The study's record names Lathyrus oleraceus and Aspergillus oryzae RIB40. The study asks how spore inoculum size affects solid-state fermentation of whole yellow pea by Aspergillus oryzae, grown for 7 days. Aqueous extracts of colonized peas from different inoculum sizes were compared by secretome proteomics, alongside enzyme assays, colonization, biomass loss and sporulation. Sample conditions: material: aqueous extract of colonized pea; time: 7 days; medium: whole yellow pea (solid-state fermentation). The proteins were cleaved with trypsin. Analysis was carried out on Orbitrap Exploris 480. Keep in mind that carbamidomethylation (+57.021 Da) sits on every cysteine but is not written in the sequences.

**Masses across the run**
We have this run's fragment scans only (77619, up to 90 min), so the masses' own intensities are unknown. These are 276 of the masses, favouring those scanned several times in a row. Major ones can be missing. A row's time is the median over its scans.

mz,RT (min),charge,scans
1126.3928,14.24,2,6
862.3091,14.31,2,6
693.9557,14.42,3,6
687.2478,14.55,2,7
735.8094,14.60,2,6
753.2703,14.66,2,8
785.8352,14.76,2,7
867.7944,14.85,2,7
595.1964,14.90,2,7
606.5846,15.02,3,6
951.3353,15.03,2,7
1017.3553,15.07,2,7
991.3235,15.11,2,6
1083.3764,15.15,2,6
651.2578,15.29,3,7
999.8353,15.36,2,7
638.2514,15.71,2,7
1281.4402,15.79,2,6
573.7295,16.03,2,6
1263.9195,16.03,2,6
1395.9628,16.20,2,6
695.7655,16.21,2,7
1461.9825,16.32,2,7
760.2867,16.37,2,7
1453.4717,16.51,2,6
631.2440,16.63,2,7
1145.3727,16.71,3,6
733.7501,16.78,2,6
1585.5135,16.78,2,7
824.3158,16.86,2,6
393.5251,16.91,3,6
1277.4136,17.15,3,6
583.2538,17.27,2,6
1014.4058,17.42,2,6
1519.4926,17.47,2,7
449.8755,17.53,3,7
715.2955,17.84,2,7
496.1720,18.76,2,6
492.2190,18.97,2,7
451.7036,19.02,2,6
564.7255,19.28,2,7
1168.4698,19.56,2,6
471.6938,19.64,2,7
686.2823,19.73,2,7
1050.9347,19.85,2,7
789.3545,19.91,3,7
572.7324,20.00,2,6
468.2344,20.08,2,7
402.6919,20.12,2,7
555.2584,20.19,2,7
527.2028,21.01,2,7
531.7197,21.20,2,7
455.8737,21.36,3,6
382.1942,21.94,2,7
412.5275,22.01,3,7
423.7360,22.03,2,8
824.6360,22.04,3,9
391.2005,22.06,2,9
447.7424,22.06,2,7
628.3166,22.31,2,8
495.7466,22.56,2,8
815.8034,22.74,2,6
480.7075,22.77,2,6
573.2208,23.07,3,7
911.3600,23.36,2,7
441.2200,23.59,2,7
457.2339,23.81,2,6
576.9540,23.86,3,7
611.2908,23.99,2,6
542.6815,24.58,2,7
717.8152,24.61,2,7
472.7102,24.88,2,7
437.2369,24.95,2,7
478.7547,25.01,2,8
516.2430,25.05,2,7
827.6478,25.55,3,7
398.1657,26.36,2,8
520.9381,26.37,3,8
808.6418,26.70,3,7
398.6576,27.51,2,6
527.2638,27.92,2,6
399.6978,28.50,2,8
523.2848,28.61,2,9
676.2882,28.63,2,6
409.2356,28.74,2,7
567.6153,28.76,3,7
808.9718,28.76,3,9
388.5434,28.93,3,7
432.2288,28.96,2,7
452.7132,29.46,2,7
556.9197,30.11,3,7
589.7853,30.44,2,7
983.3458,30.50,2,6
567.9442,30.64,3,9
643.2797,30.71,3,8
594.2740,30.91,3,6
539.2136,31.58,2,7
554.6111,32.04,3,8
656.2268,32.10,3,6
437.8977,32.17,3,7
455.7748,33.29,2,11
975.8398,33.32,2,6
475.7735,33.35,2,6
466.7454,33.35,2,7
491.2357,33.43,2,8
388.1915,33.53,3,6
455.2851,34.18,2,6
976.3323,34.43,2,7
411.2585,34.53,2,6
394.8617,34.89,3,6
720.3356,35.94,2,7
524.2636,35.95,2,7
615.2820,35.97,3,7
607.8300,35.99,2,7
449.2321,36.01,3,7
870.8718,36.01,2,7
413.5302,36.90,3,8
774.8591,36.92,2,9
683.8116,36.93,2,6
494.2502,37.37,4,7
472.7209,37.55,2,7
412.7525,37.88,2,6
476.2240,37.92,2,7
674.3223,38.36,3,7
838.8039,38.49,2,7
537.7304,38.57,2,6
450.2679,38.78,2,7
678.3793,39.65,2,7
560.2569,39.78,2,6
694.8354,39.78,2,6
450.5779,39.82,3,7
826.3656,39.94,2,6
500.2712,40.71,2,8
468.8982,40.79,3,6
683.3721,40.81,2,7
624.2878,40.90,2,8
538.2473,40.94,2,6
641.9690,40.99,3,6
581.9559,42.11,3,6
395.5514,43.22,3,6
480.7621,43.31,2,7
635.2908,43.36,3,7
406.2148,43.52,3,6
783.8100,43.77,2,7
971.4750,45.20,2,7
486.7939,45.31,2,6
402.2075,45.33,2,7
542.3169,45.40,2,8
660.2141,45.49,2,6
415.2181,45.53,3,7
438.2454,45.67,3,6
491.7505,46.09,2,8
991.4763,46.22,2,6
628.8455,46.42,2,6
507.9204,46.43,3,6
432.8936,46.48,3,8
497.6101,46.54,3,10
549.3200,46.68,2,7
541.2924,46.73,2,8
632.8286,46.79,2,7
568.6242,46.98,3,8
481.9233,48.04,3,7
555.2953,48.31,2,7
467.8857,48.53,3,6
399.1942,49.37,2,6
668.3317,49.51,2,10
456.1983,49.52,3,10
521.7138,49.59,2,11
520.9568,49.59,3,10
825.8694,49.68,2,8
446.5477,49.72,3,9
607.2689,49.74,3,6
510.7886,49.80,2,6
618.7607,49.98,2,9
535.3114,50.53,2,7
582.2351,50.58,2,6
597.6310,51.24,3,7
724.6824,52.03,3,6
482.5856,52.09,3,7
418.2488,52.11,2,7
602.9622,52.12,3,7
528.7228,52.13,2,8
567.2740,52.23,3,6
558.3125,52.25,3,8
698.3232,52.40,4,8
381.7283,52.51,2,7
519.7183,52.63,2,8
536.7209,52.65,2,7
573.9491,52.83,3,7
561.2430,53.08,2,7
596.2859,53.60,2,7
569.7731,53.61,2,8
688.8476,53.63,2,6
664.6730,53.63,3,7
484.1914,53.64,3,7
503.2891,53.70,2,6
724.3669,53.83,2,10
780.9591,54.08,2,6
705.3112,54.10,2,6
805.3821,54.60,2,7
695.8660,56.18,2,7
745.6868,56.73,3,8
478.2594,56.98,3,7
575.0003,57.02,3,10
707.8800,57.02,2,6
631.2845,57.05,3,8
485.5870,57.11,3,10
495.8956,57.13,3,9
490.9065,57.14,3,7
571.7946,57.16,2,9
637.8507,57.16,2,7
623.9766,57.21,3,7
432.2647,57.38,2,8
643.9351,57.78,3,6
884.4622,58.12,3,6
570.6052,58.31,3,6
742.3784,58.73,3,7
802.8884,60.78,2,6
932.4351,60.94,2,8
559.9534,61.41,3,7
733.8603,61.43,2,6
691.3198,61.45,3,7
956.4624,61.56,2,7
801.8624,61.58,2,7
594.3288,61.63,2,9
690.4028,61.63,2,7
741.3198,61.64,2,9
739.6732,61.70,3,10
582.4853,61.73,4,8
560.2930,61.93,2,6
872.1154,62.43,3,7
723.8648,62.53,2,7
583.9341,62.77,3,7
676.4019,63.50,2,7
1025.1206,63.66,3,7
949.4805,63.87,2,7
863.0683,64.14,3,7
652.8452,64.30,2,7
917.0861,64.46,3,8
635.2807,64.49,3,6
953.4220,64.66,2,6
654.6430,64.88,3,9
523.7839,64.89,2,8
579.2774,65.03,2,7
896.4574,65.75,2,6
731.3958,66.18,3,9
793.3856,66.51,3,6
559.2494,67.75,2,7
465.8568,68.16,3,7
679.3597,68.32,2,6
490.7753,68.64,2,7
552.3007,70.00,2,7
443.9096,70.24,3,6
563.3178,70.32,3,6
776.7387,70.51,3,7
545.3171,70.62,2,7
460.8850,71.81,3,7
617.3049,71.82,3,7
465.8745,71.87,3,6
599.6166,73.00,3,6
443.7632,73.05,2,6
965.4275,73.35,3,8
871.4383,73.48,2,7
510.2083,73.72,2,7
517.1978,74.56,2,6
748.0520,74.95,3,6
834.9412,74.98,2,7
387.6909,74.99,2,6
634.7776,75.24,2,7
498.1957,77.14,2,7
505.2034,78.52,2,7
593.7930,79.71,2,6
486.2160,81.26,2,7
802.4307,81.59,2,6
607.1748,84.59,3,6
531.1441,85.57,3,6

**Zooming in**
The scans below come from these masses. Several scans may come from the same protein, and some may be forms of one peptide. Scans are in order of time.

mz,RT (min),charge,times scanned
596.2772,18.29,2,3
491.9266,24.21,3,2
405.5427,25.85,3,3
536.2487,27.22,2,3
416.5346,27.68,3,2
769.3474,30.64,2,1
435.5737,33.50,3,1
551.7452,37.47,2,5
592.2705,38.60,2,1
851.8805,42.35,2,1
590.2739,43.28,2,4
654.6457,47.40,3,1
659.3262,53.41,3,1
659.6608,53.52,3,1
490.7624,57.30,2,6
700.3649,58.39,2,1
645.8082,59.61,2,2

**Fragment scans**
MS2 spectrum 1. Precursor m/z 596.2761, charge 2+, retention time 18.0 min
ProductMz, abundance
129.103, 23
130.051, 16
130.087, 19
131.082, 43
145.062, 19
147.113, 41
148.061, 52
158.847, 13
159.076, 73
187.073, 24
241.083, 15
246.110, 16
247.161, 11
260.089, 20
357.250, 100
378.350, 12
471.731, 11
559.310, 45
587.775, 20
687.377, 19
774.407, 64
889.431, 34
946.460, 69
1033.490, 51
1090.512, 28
Top hit: TGSGDSQSDPIK [confident]
Source protein: DNA, SC111 (AO090701000540, Q2U877)
Ion assignments: {"y1": 147.11, "y3": 357.25, "y5": 559.31, "y6": 687.38, "y7": 774.41, "y8": 889.43, "y9": 946.46, "y10": 1033.49, "y11": 1090.51, "b2": 159.08, "b3": 246.11, "y1-H2O": 129.10, "y1-NH3": 130.09, "a2": 131.08, "parent-NH3(2+)": 587.78, "int(GS)": 145.06, "int(SGD)": 260.09}

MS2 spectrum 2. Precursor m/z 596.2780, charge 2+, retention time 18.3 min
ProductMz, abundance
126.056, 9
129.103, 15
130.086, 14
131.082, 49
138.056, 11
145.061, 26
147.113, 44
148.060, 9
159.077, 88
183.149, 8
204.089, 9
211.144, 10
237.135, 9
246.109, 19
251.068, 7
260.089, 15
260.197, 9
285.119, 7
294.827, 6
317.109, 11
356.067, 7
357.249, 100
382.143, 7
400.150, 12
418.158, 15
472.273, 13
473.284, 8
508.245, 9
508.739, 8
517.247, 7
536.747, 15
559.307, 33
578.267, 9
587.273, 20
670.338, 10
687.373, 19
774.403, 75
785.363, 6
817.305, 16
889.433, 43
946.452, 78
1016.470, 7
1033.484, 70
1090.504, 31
Same precursor as scan 1 and at about the same time. The peaks in common include scan 1's y3, y5, y6, y7, y8, y9, y10 and y11.
Top hit: TGSGDSQSDPIK [confident]
Source protein: DNA, SC111 (AO090701000540, Q2U877)
Ion assignments: {"y1": 147.11, "y2": 260.20, "y3": 357.25, "y5": 559.31, "y6": 687.37, "y7": 774.40, "y8": 889.43, "y9": 946.45, "y10": 1033.48, "y10(2+)": 517.25, "y11": 1090.50, "b2": 159.08, "b3": 246.11, "b5": 418.16, "y1-H2O": 129.10, "y1-NH3": 130.09, "y6-NH3": 670.34, "y10-H2O(2+)": 508.25, "y11-H2O(2+)": 536.75, "b4-H2O": 285.12, "b5-H2O": 400.15, "b9-H2O": 817.31, "a2": 131.08, "parent-H2O(2+)": 587.27, "int(GS)": 145.06, "int(PI-CO)": 183.15, "int(PI)": 211.14, "int(SGD)": 260.09, "int(GSGD)": 317.11}

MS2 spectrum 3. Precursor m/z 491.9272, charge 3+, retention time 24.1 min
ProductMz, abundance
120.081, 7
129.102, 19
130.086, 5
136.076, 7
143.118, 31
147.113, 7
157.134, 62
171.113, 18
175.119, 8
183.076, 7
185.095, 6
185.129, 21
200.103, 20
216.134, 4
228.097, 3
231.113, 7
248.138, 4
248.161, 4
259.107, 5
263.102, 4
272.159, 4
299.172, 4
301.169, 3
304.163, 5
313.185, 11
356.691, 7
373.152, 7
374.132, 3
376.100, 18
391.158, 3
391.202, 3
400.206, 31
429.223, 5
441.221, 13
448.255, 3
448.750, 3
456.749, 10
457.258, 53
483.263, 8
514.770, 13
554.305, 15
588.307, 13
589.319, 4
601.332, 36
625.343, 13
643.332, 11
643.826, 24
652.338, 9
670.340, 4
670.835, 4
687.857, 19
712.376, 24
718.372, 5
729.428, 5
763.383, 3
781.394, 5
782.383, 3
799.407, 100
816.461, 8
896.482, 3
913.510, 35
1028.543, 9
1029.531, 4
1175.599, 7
Top hit: SSLQGGTNKPQQTK [leaning]
Source protein: DNA, SC111 (AO090701000540, Q2U877), if the peptide is right
Ion assignments: {"y1": 147.11, "y2": 248.16, "y5": 601.33, "y5(2+)": 301.17, "y6": 729.43, "y1-H2O": 129.10, "y1-NH3": 130.09}

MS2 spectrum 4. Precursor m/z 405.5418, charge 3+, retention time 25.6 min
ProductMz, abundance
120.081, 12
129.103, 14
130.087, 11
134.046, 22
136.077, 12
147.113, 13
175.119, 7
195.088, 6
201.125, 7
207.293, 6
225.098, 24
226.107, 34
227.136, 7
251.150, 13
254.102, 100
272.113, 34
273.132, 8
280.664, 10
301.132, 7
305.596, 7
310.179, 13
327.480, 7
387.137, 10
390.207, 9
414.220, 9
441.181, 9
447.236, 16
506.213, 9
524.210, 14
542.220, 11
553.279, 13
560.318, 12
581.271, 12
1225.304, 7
Top hit: SHTDTILHYK [confident]
Source protein: beta-N-acetylhexosaminidase (AO090023000131, Q2UIA6)
Ion assignments: {"y1": 147.11, "y2": 310.18, "y3": 447.24, "y4": 560.32, "y4(2+)": 280.66, "b2": 225.10, "b4": 441.18, "b5": 542.22, "y1-H2O": 129.10, "y1-NH3": 130.09, "b5-H2O": 524.21, "Imm-Y": 136.08}

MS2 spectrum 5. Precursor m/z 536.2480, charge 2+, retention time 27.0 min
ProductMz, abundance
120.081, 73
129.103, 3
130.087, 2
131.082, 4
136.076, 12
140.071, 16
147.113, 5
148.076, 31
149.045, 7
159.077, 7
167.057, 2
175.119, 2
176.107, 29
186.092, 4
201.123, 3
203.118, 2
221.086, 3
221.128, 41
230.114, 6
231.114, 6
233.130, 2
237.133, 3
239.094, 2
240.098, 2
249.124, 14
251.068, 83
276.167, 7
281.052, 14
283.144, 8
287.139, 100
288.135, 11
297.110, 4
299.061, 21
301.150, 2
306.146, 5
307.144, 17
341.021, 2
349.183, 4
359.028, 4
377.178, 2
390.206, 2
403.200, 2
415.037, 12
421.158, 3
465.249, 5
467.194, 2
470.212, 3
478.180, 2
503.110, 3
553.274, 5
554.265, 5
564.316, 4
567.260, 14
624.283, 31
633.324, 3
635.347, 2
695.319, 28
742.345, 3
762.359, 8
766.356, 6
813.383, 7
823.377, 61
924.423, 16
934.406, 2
Top hit: FTGAAGPYCK [confident]
Source protein: DNA, SC111 (AO090701000540, Q2U877)
Ion assignments: {"y1": 147.11, "y2": 307.14, "y3": 470.21, "y4": 567.26, "y5": 624.28, "y6": 695.32, "y7": 766.36, "y8": 823.38, "y9": 924.42, "b2": 249.12, "b3": 306.15, "y1-H2O": 129.10, "y1-NH3": 130.09, "b2-H2O": 231.11, "b3-H2O": 288.14, "a2": 221.13, "int(TG-CO)": 131.08, "int(TG)": 159.08, "int(TGA)": 230.11, "int(TGAA)": 301.15, "Imm-F": 120.08, "Imm-Y": 136.08}

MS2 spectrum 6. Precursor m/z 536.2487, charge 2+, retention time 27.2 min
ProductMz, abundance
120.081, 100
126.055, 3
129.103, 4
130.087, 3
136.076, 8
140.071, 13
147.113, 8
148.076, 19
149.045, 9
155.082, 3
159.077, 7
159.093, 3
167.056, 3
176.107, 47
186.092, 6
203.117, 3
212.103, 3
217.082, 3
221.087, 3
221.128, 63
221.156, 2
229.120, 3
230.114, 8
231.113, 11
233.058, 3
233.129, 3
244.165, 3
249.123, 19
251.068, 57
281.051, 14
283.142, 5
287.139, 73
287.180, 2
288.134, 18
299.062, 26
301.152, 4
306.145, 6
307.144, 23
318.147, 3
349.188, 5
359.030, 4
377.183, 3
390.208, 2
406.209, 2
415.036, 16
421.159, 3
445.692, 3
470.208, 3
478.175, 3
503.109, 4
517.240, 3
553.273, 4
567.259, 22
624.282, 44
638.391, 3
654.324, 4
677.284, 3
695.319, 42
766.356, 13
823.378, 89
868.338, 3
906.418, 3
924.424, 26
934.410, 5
Same precursor as scan 5 and at about the same time. Recurring here: scan 5's y2, y3, y4, y5, y6, y7, y8 and y9.
Top hit: FTGAAGPYCK [confident]
Source protein: DNA, SC111 (AO090701000540, Q2U877)
Ion assignments: {"y1": 147.11, "y2": 307.14, "y3": 470.21, "y4": 567.26, "y5": 624.28, "y6": 695.32, "y7": 766.36, "y8": 823.38, "y9": 924.42, "b2": 249.12, "b3": 306.15, "b4": 377.18, "y1-H2O": 129.10, "y1-NH3": 130.09, "y9-H2O": 906.42, "b2-H2O": 231.11, "b3-H2O": 288.13, "a2": 221.13, "a4": 349.19, "int(GP)": 155.08, "int(TG)": 159.08, "int(TGA-H2O)": 212.10, "int(TGA)": 230.11, "int(TGAA)": 301.15, "int(GPY)": 318.15, "int(GPYC)": 478.18, "Imm-F": 120.08, "Imm-Y": 136.08}

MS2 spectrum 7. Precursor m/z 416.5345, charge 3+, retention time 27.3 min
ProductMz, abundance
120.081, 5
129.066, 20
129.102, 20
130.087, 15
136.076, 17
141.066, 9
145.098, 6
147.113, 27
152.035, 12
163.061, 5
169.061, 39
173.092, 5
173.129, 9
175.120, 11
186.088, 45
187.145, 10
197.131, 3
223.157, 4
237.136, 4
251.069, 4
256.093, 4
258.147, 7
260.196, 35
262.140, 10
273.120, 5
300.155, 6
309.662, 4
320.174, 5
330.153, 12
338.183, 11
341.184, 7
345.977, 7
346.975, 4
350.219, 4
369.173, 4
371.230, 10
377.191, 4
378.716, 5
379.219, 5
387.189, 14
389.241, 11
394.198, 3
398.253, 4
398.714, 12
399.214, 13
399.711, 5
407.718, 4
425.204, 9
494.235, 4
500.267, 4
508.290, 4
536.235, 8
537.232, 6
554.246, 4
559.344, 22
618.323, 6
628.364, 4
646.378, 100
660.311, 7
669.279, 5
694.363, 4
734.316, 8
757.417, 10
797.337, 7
Top hit: TVHIGADEYDK [confident]
Source protein: beta-N-acetylhexosaminidase (AO090023000131, Q2UIA6)
Ion assignments: {"y1": 147.11, "y2": 262.14, "y3": 425.20, "y4": 554.25, "y5": 669.28, "y7": 797.34, "b3": 338.18, "b5": 508.29, "b7": 694.36, "y1-H2O": 129.10, "y1-NH3": 130.09, "y4-H2O": 536.24, "b3-H2O": 320.17, "a2": 173.13, "Imm-Y": 136.08}

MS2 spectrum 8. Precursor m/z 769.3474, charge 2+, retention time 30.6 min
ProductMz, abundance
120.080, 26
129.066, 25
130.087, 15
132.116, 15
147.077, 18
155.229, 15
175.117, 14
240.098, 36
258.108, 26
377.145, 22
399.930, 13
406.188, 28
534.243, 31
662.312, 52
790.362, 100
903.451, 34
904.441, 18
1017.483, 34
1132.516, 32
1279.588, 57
Top hit: EQFDNIQQQCAR isolated at M+1 [confident]
Source protein: beta-N-acetylhexosaminidase (AO090023000131, Q2UIA6)
Ion assignments: {"y1": 175.12, "y3": 406.19, "y4": 534.24, "y5": 662.31, "y6": 790.36, "y7": 903.45, "y8": 1017.48, "y9": 1132.52, "y10": 1279.59, "b2": 258.11, "b2-H2O": 240.10, "int(FDN)": 377.15, "Imm-F": 120.08}

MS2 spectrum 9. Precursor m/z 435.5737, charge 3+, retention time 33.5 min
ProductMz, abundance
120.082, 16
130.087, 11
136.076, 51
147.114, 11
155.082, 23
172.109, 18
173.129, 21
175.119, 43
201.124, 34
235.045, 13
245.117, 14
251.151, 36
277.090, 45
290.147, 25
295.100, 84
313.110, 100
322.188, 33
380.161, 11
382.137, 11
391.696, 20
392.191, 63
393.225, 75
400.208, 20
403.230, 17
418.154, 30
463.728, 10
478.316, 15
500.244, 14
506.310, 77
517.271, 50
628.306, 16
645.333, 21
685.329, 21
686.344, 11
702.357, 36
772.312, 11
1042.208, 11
Top hit: IHAAIPGQNLDR [confident]
Source protein: beta-N-acetylhexosaminidase (AO090023000131, Q2UIA6)
Ion assignments: {"y1": 175.12, "y2": 290.15, "y3": 403.23, "y4": 517.27, "y5": 645.33, "y6": 702.36, "y7(2+)": 400.21, "b2": 251.15, "b3": 322.19, "b4": 393.23, "b5": 506.31, "y4-NH3": 500.24, "y5-NH3": 628.31, "y6-NH3": 685.33, "y7-NH3(2+)": 391.70, "a5": 478.32, "int(PG)": 155.08}

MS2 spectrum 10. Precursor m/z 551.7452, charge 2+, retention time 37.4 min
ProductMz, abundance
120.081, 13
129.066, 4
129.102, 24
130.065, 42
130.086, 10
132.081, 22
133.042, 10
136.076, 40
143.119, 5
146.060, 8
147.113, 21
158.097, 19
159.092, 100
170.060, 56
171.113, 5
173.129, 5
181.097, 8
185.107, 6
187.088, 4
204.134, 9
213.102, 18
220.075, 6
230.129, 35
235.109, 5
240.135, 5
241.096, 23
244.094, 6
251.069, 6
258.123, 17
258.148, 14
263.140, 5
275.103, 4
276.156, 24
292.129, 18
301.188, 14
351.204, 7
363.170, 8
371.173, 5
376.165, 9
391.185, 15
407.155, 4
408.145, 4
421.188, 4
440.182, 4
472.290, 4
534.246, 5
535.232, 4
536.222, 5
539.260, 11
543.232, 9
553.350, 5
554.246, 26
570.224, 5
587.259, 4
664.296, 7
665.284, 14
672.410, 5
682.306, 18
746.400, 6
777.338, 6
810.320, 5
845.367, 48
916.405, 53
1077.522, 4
Top hit: WAYQYDEK [confident]
Source protein: DNA, SC111 (AO090701000540, Q2U877)
Ion assignments: {"y1": 147.11, "y2": 276.16, "y3": 391.19, "y4": 554.25, "y5": 682.31, "y6": 845.37, "y7": 916.41, "b2": 258.12, "b3": 421.19, "y1-H2O": 129.10, "y1-NH3": 130.09, "y2-H2O": 258.15, "y5-H2O": 664.30, "y5-NH3": 665.28, "a2": 230.13, "parent-NH3(2+)": 543.23, "int(AY)": 235.11, "int(YQ)": 292.13, "int(AYQ)": 363.17, "int(QYD)": 407.16, "int(YQYD)": 570.22, "Imm-Y": 136.08, "Imm-W": 159.09}

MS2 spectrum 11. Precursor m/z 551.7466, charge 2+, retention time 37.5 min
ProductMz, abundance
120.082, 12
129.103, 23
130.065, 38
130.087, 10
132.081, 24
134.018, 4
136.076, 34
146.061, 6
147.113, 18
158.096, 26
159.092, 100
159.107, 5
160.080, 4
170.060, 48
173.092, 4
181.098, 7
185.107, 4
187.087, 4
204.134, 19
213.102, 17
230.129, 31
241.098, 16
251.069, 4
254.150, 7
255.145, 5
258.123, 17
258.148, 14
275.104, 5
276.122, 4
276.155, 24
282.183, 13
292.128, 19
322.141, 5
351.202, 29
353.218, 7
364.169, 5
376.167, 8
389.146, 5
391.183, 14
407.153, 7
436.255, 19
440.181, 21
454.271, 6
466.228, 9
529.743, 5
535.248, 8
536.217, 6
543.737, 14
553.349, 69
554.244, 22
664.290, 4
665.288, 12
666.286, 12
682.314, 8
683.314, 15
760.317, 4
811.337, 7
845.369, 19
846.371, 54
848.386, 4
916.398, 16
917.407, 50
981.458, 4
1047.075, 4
Same precursor as scan 10 and at about the same time. Shared peaks include scan 10's b2, y1, y2, y3, y4, y5, y6 and y7.
Top hit: WAYQYDEK [confident]
Source protein: DNA, SC111 (AO090701000540, Q2U877)
Ion assignments: {"y1": 147.11, "y2": 276.16, "y3": 391.18, "y4": 554.24, "y5": 682.31, "y6": 845.37, "y7": 916.40, "b2": 258.12, "y1-H2O": 129.10, "y1-NH3": 130.09, "y2-H2O": 258.15, "y5-H2O": 664.29, "y5-NH3": 665.29, "a2": 230.13, "int(QYD)": 407.15, "Imm-Y": 136.08, "Imm-W": 159.09}

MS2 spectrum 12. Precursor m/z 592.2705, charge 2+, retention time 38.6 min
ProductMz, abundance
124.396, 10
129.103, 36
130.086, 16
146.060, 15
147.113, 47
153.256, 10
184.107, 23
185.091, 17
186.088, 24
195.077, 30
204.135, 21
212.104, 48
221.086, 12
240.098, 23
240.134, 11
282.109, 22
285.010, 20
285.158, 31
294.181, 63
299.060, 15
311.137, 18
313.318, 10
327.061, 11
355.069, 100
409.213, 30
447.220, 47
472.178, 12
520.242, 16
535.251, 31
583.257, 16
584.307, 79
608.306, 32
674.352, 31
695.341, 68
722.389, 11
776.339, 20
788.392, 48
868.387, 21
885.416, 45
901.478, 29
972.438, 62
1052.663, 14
Top hit: NPSW[Trp->Kynurenin]SAQDFK [fairly confident]
Source protein: DNA, SC111 (AO090701000540, Q2U877)
Ion assignments: {"y1": 147.11, "y2": 294.18, "y3": 409.21, "y5": 608.31, "y6": 695.34, "y7": 885.42, "y8": 972.44, "y9(2+)": 535.25, "b2": 212.10, "y1-H2O": 129.10, "y1-NH3": 130.09, "y4-NH3": 520.24, "y7-NH3": 868.39, "b2-NH3": 195.08, "b3-NH3": 282.11, "b4-NH3": 472.18, "a2": 184.11, "parent-H2O(2+)": 583.26, "int(PS)": 185.09}

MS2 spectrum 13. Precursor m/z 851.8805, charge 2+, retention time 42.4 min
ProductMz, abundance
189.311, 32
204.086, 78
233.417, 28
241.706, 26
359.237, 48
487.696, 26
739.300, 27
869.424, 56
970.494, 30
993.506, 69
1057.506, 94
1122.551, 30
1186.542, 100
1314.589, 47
Top hit: VSDSGAESTSM[Oxidation]EFLAR [fairly confident]
Source protein: beta-N-acetylhexosaminidase (AO090023000131, Q2UIA6)
Ion assignments: {"y3": 359.24, "y7": 869.42, "y9": 1057.51, "y10": 1186.54, "y12": 1314.59, "y9-CH4SO": 993.51, "y10-CH4SO": 1122.55}

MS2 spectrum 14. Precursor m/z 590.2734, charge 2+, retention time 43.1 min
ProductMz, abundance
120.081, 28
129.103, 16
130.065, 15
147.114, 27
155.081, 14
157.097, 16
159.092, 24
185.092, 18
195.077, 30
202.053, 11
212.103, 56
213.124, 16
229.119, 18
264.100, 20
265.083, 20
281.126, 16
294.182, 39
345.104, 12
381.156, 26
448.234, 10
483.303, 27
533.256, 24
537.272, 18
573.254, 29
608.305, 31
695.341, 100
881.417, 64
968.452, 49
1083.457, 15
Against scan 12, the neutral mass is about 3.99 Da lighter. Shared peaks include that scan's b2, y1, y2, y5 and y6. Shifted by that mass, divided by the ion's charge: that scan's y7 to 881.42, y8 to 968.45, y9(2+) to 533.26.
Top hit: NPSWSAQDFK [confident]
Source protein: DNA, SC111 (AO090701000540, Q2U877)
Ion assignments: {"y1": 147.11, "y2": 294.18, "y4": 537.27, "y5": 608.31, "y6": 695.34, "y7": 881.42, "y8": 968.45, "y9(2+)": 533.26, "b2": 212.10, "y1-H2O": 129.10, "b2-NH3": 195.08, "b3-H2O": 281.13, "int(PS-CO)": 157.10, "int(PS)": 185.09, "Imm-F": 120.08, "Imm-W": 159.09}

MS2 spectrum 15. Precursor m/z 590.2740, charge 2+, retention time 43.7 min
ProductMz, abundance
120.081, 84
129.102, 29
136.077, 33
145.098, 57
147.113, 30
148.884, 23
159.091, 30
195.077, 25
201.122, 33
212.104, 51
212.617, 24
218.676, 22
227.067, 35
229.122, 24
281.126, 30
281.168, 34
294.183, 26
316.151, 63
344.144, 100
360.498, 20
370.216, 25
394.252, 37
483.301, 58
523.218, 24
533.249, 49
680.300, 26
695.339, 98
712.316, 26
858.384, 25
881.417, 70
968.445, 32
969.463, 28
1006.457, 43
The same precursor as scan 14. Shared peaks include scan 14's b2, y1, y2, y6, y7, y8 and y9(2+).
Top hit: NPSWSAQDFK [confident]
Source protein: DNA, SC111 (AO090701000540, Q2U877)
Ion assignments: {"y1": 147.11, "y2": 294.18, "y6": 695.34, "y7": 881.42, "y8": 968.45, "y9(2+)": 533.25, "b2": 212.10, "y1-H2O": 129.10, "b2-NH3": 195.08, "b3-H2O": 281.13, "Imm-F": 120.08, "Imm-W": 159.09}

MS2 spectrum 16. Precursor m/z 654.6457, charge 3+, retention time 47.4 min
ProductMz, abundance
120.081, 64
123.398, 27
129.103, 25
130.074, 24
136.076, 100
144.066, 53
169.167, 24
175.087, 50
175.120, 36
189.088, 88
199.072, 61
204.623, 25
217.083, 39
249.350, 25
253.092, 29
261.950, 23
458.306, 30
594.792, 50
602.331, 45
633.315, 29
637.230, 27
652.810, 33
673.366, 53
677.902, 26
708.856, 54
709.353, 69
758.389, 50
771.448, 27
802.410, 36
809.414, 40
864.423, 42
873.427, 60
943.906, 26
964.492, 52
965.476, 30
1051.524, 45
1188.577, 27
Top hit: DTETVIDHSGNGYDGIIR [fairly confident]
Source protein: beta-N-acetylhexosaminidase (AO090023000131, Q2UIA6)
Ion assignments: {"y1": 175.12, "y4": 458.31, "y9": 964.49, "y10": 1051.52, "y11": 1188.58, "y11(2+)": 594.79, "y13(2+)": 708.86, "y14(2+)": 758.39, "y16(2+)": 873.43, "b2": 217.08, "y16-H2O(2+)": 864.42, "b2-H2O": 199.07, "a2": 189.09, "int(DH)": 253.09, "Imm-Y": 136.08, "y13(2+) iso1": 709.35}

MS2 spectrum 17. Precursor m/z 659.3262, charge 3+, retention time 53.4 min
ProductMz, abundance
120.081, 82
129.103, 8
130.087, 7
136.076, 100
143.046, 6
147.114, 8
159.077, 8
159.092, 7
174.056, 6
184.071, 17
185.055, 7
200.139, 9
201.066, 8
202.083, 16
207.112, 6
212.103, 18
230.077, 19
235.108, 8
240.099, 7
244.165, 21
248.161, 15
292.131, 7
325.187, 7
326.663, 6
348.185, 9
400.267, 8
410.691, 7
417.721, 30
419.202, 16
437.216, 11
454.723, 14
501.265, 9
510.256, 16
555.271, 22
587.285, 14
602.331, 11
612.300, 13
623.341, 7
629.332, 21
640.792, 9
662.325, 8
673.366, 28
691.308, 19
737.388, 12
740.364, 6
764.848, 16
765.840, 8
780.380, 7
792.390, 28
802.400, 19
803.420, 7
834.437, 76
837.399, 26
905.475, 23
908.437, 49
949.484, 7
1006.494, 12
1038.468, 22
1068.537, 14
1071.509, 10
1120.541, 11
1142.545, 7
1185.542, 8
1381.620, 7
Top hit: VFHGNPAGGAYAPNIFDTK [confident]
Source protein: beta-N-acetylhexosaminidase (AO090023000131, Q2UIA6)
Ion assignments: {"y1": 147.11, "y2": 248.16, "y4": 510.26, "y5": 623.34, "y6": 737.39, "y7": 834.44, "y7(2+)": 417.72, "y8": 905.48, "y9": 1068.54, "b5": 555.27, "b6(2+)": 326.66, "b8": 780.38, "b9": 837.40, "b9(2+)": 419.20, "b10": 908.44, "b10(2+)": 454.72, "b11": 1071.51, "b12": 1142.55, "y1-H2O": 129.10, "y1-NH3": 130.09, "b9-NH3(2+)": 410.69, "int(AY-CO)": 207.11, "int(NP)": 212.10, "int(AY)": 235.11, "int(GAY)": 292.13, "int(PNI)": 325.19, "int(PNIFD)": 587.29, "Imm-F": 120.08, "Imm-Y": 136.08}
Probable co-eluting peptide: DALHPQFDNFYQEQPK (3+, m/z 659.64): y2 244.17, b4 437.22, y4 501.27, b6 662.33, y6 792.39, b9 1038.47, b10 1185.54

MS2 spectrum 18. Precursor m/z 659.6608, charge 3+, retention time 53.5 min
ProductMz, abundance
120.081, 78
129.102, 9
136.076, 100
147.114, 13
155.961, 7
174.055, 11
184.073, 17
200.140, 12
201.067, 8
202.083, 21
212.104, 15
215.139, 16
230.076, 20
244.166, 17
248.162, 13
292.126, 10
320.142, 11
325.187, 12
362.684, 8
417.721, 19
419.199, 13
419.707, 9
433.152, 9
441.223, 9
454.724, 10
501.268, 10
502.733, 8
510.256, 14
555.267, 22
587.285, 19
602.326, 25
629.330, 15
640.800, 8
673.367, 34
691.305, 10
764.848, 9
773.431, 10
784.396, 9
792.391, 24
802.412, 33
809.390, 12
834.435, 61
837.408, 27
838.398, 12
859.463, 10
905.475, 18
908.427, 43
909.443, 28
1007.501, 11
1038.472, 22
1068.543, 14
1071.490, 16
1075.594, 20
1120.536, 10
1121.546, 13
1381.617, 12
Top hit: VFHGNPAGGAYAPNIFDTK isolated at M+1 [confident]
Source protein: beta-N-acetylhexosaminidase (AO090023000131, Q2UIA6)
Ion assignments: {"y1": 147.11, "y2": 248.16, "y4": 510.26, "y7": 834.44, "y7(2+)": 417.72, "y8": 905.48, "y9": 1068.54, "b4": 441.22, "b5": 555.27, "b9": 837.41, "b9(2+)": 419.20, "b10": 908.43, "b10(2+)": 454.72, "b11": 1071.49, "y1-H2O": 129.10, "y10-H2O": 1121.55, "int(NP)": 212.10, "int(GAY)": 292.13, "int(PNI)": 325.19, "int(PNIFD)": 587.29, "Imm-F": 120.08, "Imm-Y": 136.08}

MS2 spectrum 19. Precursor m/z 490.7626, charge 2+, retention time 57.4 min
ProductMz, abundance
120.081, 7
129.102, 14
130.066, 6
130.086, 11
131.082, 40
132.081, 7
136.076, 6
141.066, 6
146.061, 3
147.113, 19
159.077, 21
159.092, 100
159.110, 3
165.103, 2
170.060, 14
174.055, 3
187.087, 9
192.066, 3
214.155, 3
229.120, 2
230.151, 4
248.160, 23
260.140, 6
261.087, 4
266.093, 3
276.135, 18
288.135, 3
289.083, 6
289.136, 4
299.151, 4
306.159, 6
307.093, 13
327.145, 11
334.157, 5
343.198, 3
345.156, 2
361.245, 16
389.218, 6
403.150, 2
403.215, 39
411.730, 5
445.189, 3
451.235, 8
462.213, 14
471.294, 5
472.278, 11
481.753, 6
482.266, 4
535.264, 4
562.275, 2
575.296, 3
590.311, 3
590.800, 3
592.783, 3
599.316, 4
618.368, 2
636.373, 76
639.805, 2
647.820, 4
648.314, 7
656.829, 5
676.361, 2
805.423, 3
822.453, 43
Top hit: GTWFQITK [confident]
Source protein: DNA, SC111 (AO090701000540, Q2U877)
Ion assignments: {"y1": 147.11, "y2": 248.16, "y3": 361.25, "y5": 636.37, "y6": 822.45, "y6(2+)": 411.73, "b2": 159.08, "b3": 345.16, "y1-H2O": 129.10, "y1-NH3": 130.09, "y2-H2O": 230.15, "y4-H2O": 471.29, "y4-NH3": 472.28, "y5-H2O": 618.37, "y6-NH3": 805.42, "y6-NH3(2+)": 403.22, "b2-H2O": 141.07, "b3-H2O": 327.15, "a2": 131.08, "int(TW-CO)": 260.14, "int(FQ)": 276.14, "int(TW)": 288.14, "int(WF-CO)": 306.16, "int(WF)": 334.16, "int(QIT)": 343.20, "int(FQI)": 389.22, "int(WFQ)": 462.21, "int(WFQI)": 575.30, "Imm-F": 120.08, "Imm-W": 159.09}

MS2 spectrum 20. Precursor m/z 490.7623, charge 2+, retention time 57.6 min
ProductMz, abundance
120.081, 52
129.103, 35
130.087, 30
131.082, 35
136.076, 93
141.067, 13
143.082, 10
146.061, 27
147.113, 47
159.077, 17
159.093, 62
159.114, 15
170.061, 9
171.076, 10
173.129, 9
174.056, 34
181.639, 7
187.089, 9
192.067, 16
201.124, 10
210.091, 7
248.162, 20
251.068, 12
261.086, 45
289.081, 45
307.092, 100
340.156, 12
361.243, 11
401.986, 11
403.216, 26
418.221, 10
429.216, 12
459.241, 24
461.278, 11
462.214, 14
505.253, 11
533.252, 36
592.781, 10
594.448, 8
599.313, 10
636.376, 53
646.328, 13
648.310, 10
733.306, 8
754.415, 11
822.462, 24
The same precursor as scan 19 and at about the same time. Shared peaks include scan 19's b2, y1, y2, y3, y5 and y6.
Top hit: GTWFQITK [confident]
Source protein: DNA, SC111 (AO090701000540, Q2U877)
Ion assignments: {"y1": 147.11, "y2": 248.16, "y3": 361.24, "y5": 636.38, "y6": 822.46, "b2": 159.08, "y1-H2O": 129.10, "y1-NH3": 130.09, "y6-NH3(2+)": 403.22, "b2-H2O": 141.07, "a2": 131.08, "int(WFQ)": 462.21, "Imm-F": 120.08, "Imm-W": 159.09}

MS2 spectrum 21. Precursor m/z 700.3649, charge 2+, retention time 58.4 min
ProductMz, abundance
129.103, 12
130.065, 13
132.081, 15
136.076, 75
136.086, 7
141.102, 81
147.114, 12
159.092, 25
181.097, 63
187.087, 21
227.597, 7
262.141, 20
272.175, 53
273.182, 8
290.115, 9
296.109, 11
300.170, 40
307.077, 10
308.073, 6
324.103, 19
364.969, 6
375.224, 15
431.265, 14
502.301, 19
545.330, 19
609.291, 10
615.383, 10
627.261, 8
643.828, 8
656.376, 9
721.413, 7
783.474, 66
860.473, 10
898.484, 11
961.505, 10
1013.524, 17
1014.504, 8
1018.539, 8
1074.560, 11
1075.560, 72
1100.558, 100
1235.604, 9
Top hit: LWSDDPALAGLNK [confident]
Source protein: beta-N-acetylhexosaminidase (AO090023000131, Q2UIA6)
Ion assignments: {"y1": 147.11, "y4": 431.27, "y5": 502.30, "y6": 615.38, "y8": 783.47, "y9": 898.48, "y10": 1013.52, "y11": 1100.56, "y12(2+)": 643.83, "b2": 300.17, "y1-H2O": 129.10, "b12-H2O": 1235.60, "a2": 272.18, "Imm-W": 159.09}

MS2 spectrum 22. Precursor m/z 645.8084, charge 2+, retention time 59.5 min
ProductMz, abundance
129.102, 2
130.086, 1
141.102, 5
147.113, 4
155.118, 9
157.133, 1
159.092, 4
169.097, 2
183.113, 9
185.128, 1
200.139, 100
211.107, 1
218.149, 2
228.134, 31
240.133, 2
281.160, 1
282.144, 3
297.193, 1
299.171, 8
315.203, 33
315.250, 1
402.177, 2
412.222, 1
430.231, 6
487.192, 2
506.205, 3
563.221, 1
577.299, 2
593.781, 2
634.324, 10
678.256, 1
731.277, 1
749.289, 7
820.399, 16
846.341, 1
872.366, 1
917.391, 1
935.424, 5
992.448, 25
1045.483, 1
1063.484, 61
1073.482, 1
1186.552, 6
Top hit: NIAGDWGFDPAK [confident]
Source protein: DNA, SC111 (AO090701000540, Q2U877)
Ion assignments: {"y1": 147.11, "y2": 218.15, "y3": 315.20, "y4": 430.23, "y5": 577.30, "y6": 634.32, "y7": 820.40, "y8": 935.42, "y9": 992.45, "y10": 1063.48, "b2": 228.13, "b3": 299.17, "y1-H2O": 129.10, "y1-NH3": 130.09, "y3-H2O": 297.19, "y4-H2O": 412.22, "y10-H2O": 1045.48, "b2-NH3": 211.11, "b3-H2O": 281.16, "b3-NH3": 282.14, "a2": 200.14, "int(PA-CO)": 141.10, "int(IA-CO)": 157.13, "int(PA)": 169.10, "int(IA)": 185.13, "int(DWGF)": 506.21, "Imm-W": 159.09}

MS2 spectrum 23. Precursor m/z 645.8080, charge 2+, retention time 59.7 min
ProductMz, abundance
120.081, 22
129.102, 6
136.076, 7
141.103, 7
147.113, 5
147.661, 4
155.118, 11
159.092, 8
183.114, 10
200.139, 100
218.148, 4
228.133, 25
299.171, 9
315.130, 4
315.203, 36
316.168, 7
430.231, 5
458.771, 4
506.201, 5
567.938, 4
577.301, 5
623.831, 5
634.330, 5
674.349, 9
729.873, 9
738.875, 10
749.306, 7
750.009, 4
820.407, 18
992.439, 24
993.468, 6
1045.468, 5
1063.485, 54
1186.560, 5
The same precursor as scan 22 and at about the same time. Recurring here: scan 22's y2, y3, y4, y5, y6, y7, y9 and y10.
Top hit: NIAGDWGFDPAK [confident]
Source protein: DNA, SC111 (AO090701000540, Q2U877)
Ion assignments: {"y1": 147.11, "y2": 218.15, "y3": 315.20, "y4": 430.23, "y5": 577.30, "y6": 634.33, "y7": 820.41, "y9": 992.44, "y10": 1063.49, "b2": 228.13, "b3": 299.17, "y1-H2O": 129.10, "y10-H2O": 1045.47, "a2": 200.14, "int(DWGF)": 506.20, "Imm-F": 120.08, "Imm-W": 159.09}

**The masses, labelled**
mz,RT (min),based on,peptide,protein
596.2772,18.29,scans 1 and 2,TGSGDSQSDPIK,"DNA, SC111 (Q2U877)"
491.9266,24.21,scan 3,SSLQGGTNKPQQTK (uncertain),"DNA, SC111 (Q2U877), if the peptide is right"
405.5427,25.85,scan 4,SHTDTILHYK,beta-N-acetylhexosaminidase (Q2UIA6)
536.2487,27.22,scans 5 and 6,FTGAAGPYCK,"DNA, SC111 (Q2U877)"
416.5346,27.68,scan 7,TVHIGADEYDK,beta-N-acetylhexosaminidase (Q2UIA6)
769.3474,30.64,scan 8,EQFDNIQQQCAR isolated at M+1,beta-N-acetylhexosaminidase (Q2UIA6)
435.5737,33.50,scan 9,IHAAIPGQNLDR,beta-N-acetylhexosaminidase (Q2UIA6)
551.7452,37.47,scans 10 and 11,WAYQYDEK,"DNA, SC111 (Q2U877)"
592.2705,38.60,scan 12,NPSW[Trp->Kynurenin]SAQDFK,"DNA, SC111 (Q2U877)"
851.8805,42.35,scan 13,VSDSGAESTSM[Oxidation]EFLAR,beta-N-acetylhexosaminidase (Q2UIA6)
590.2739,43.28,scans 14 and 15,NPSWSAQDFK,"DNA, SC111 (Q2U877)"
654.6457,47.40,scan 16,DTETVIDHSGNGYDGIIR,beta-N-acetylhexosaminidase (Q2UIA6)
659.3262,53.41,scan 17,VFHGNPAGGAYAPNIFDTK,beta-N-acetylhexosaminidase (Q2UIA6)
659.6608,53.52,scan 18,VFHGNPAGGAYAPNIFDTK isolated at M+1,beta-N-acetylhexosaminidase (Q2UIA6)
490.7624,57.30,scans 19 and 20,GTWFQITK,"DNA, SC111 (Q2U877)"
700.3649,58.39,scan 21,LWSDDPALAGLNK,beta-N-acetylhexosaminidase (Q2UIA6)
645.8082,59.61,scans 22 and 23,NIAGDWGFDPAK,"DNA, SC111 (Q2U877)"

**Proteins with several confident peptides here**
- Scans 1, 2, 5, 6, 10, 11, 12, 14, 15, 19, 20, 22 and 23: 6 peptides of DNA, SC111 (AO090701000540, Q2U877). These scans cover residues 41-52, 108-117, 140-157 and 172-191 of its 200 residues. Scan 3 may belong here too.
- Scans 4, 7, 8, 9, 13, 16, 17, 18 and 21: 8 peptides of beta-N-acetylhexosaminidase (AO090023000131, Q2UIA6). These scans cover residues 42-54, 63-74, 133-143, 235-253, 319-330, 334-343, 347-364 and 462-477 of its 517 residues.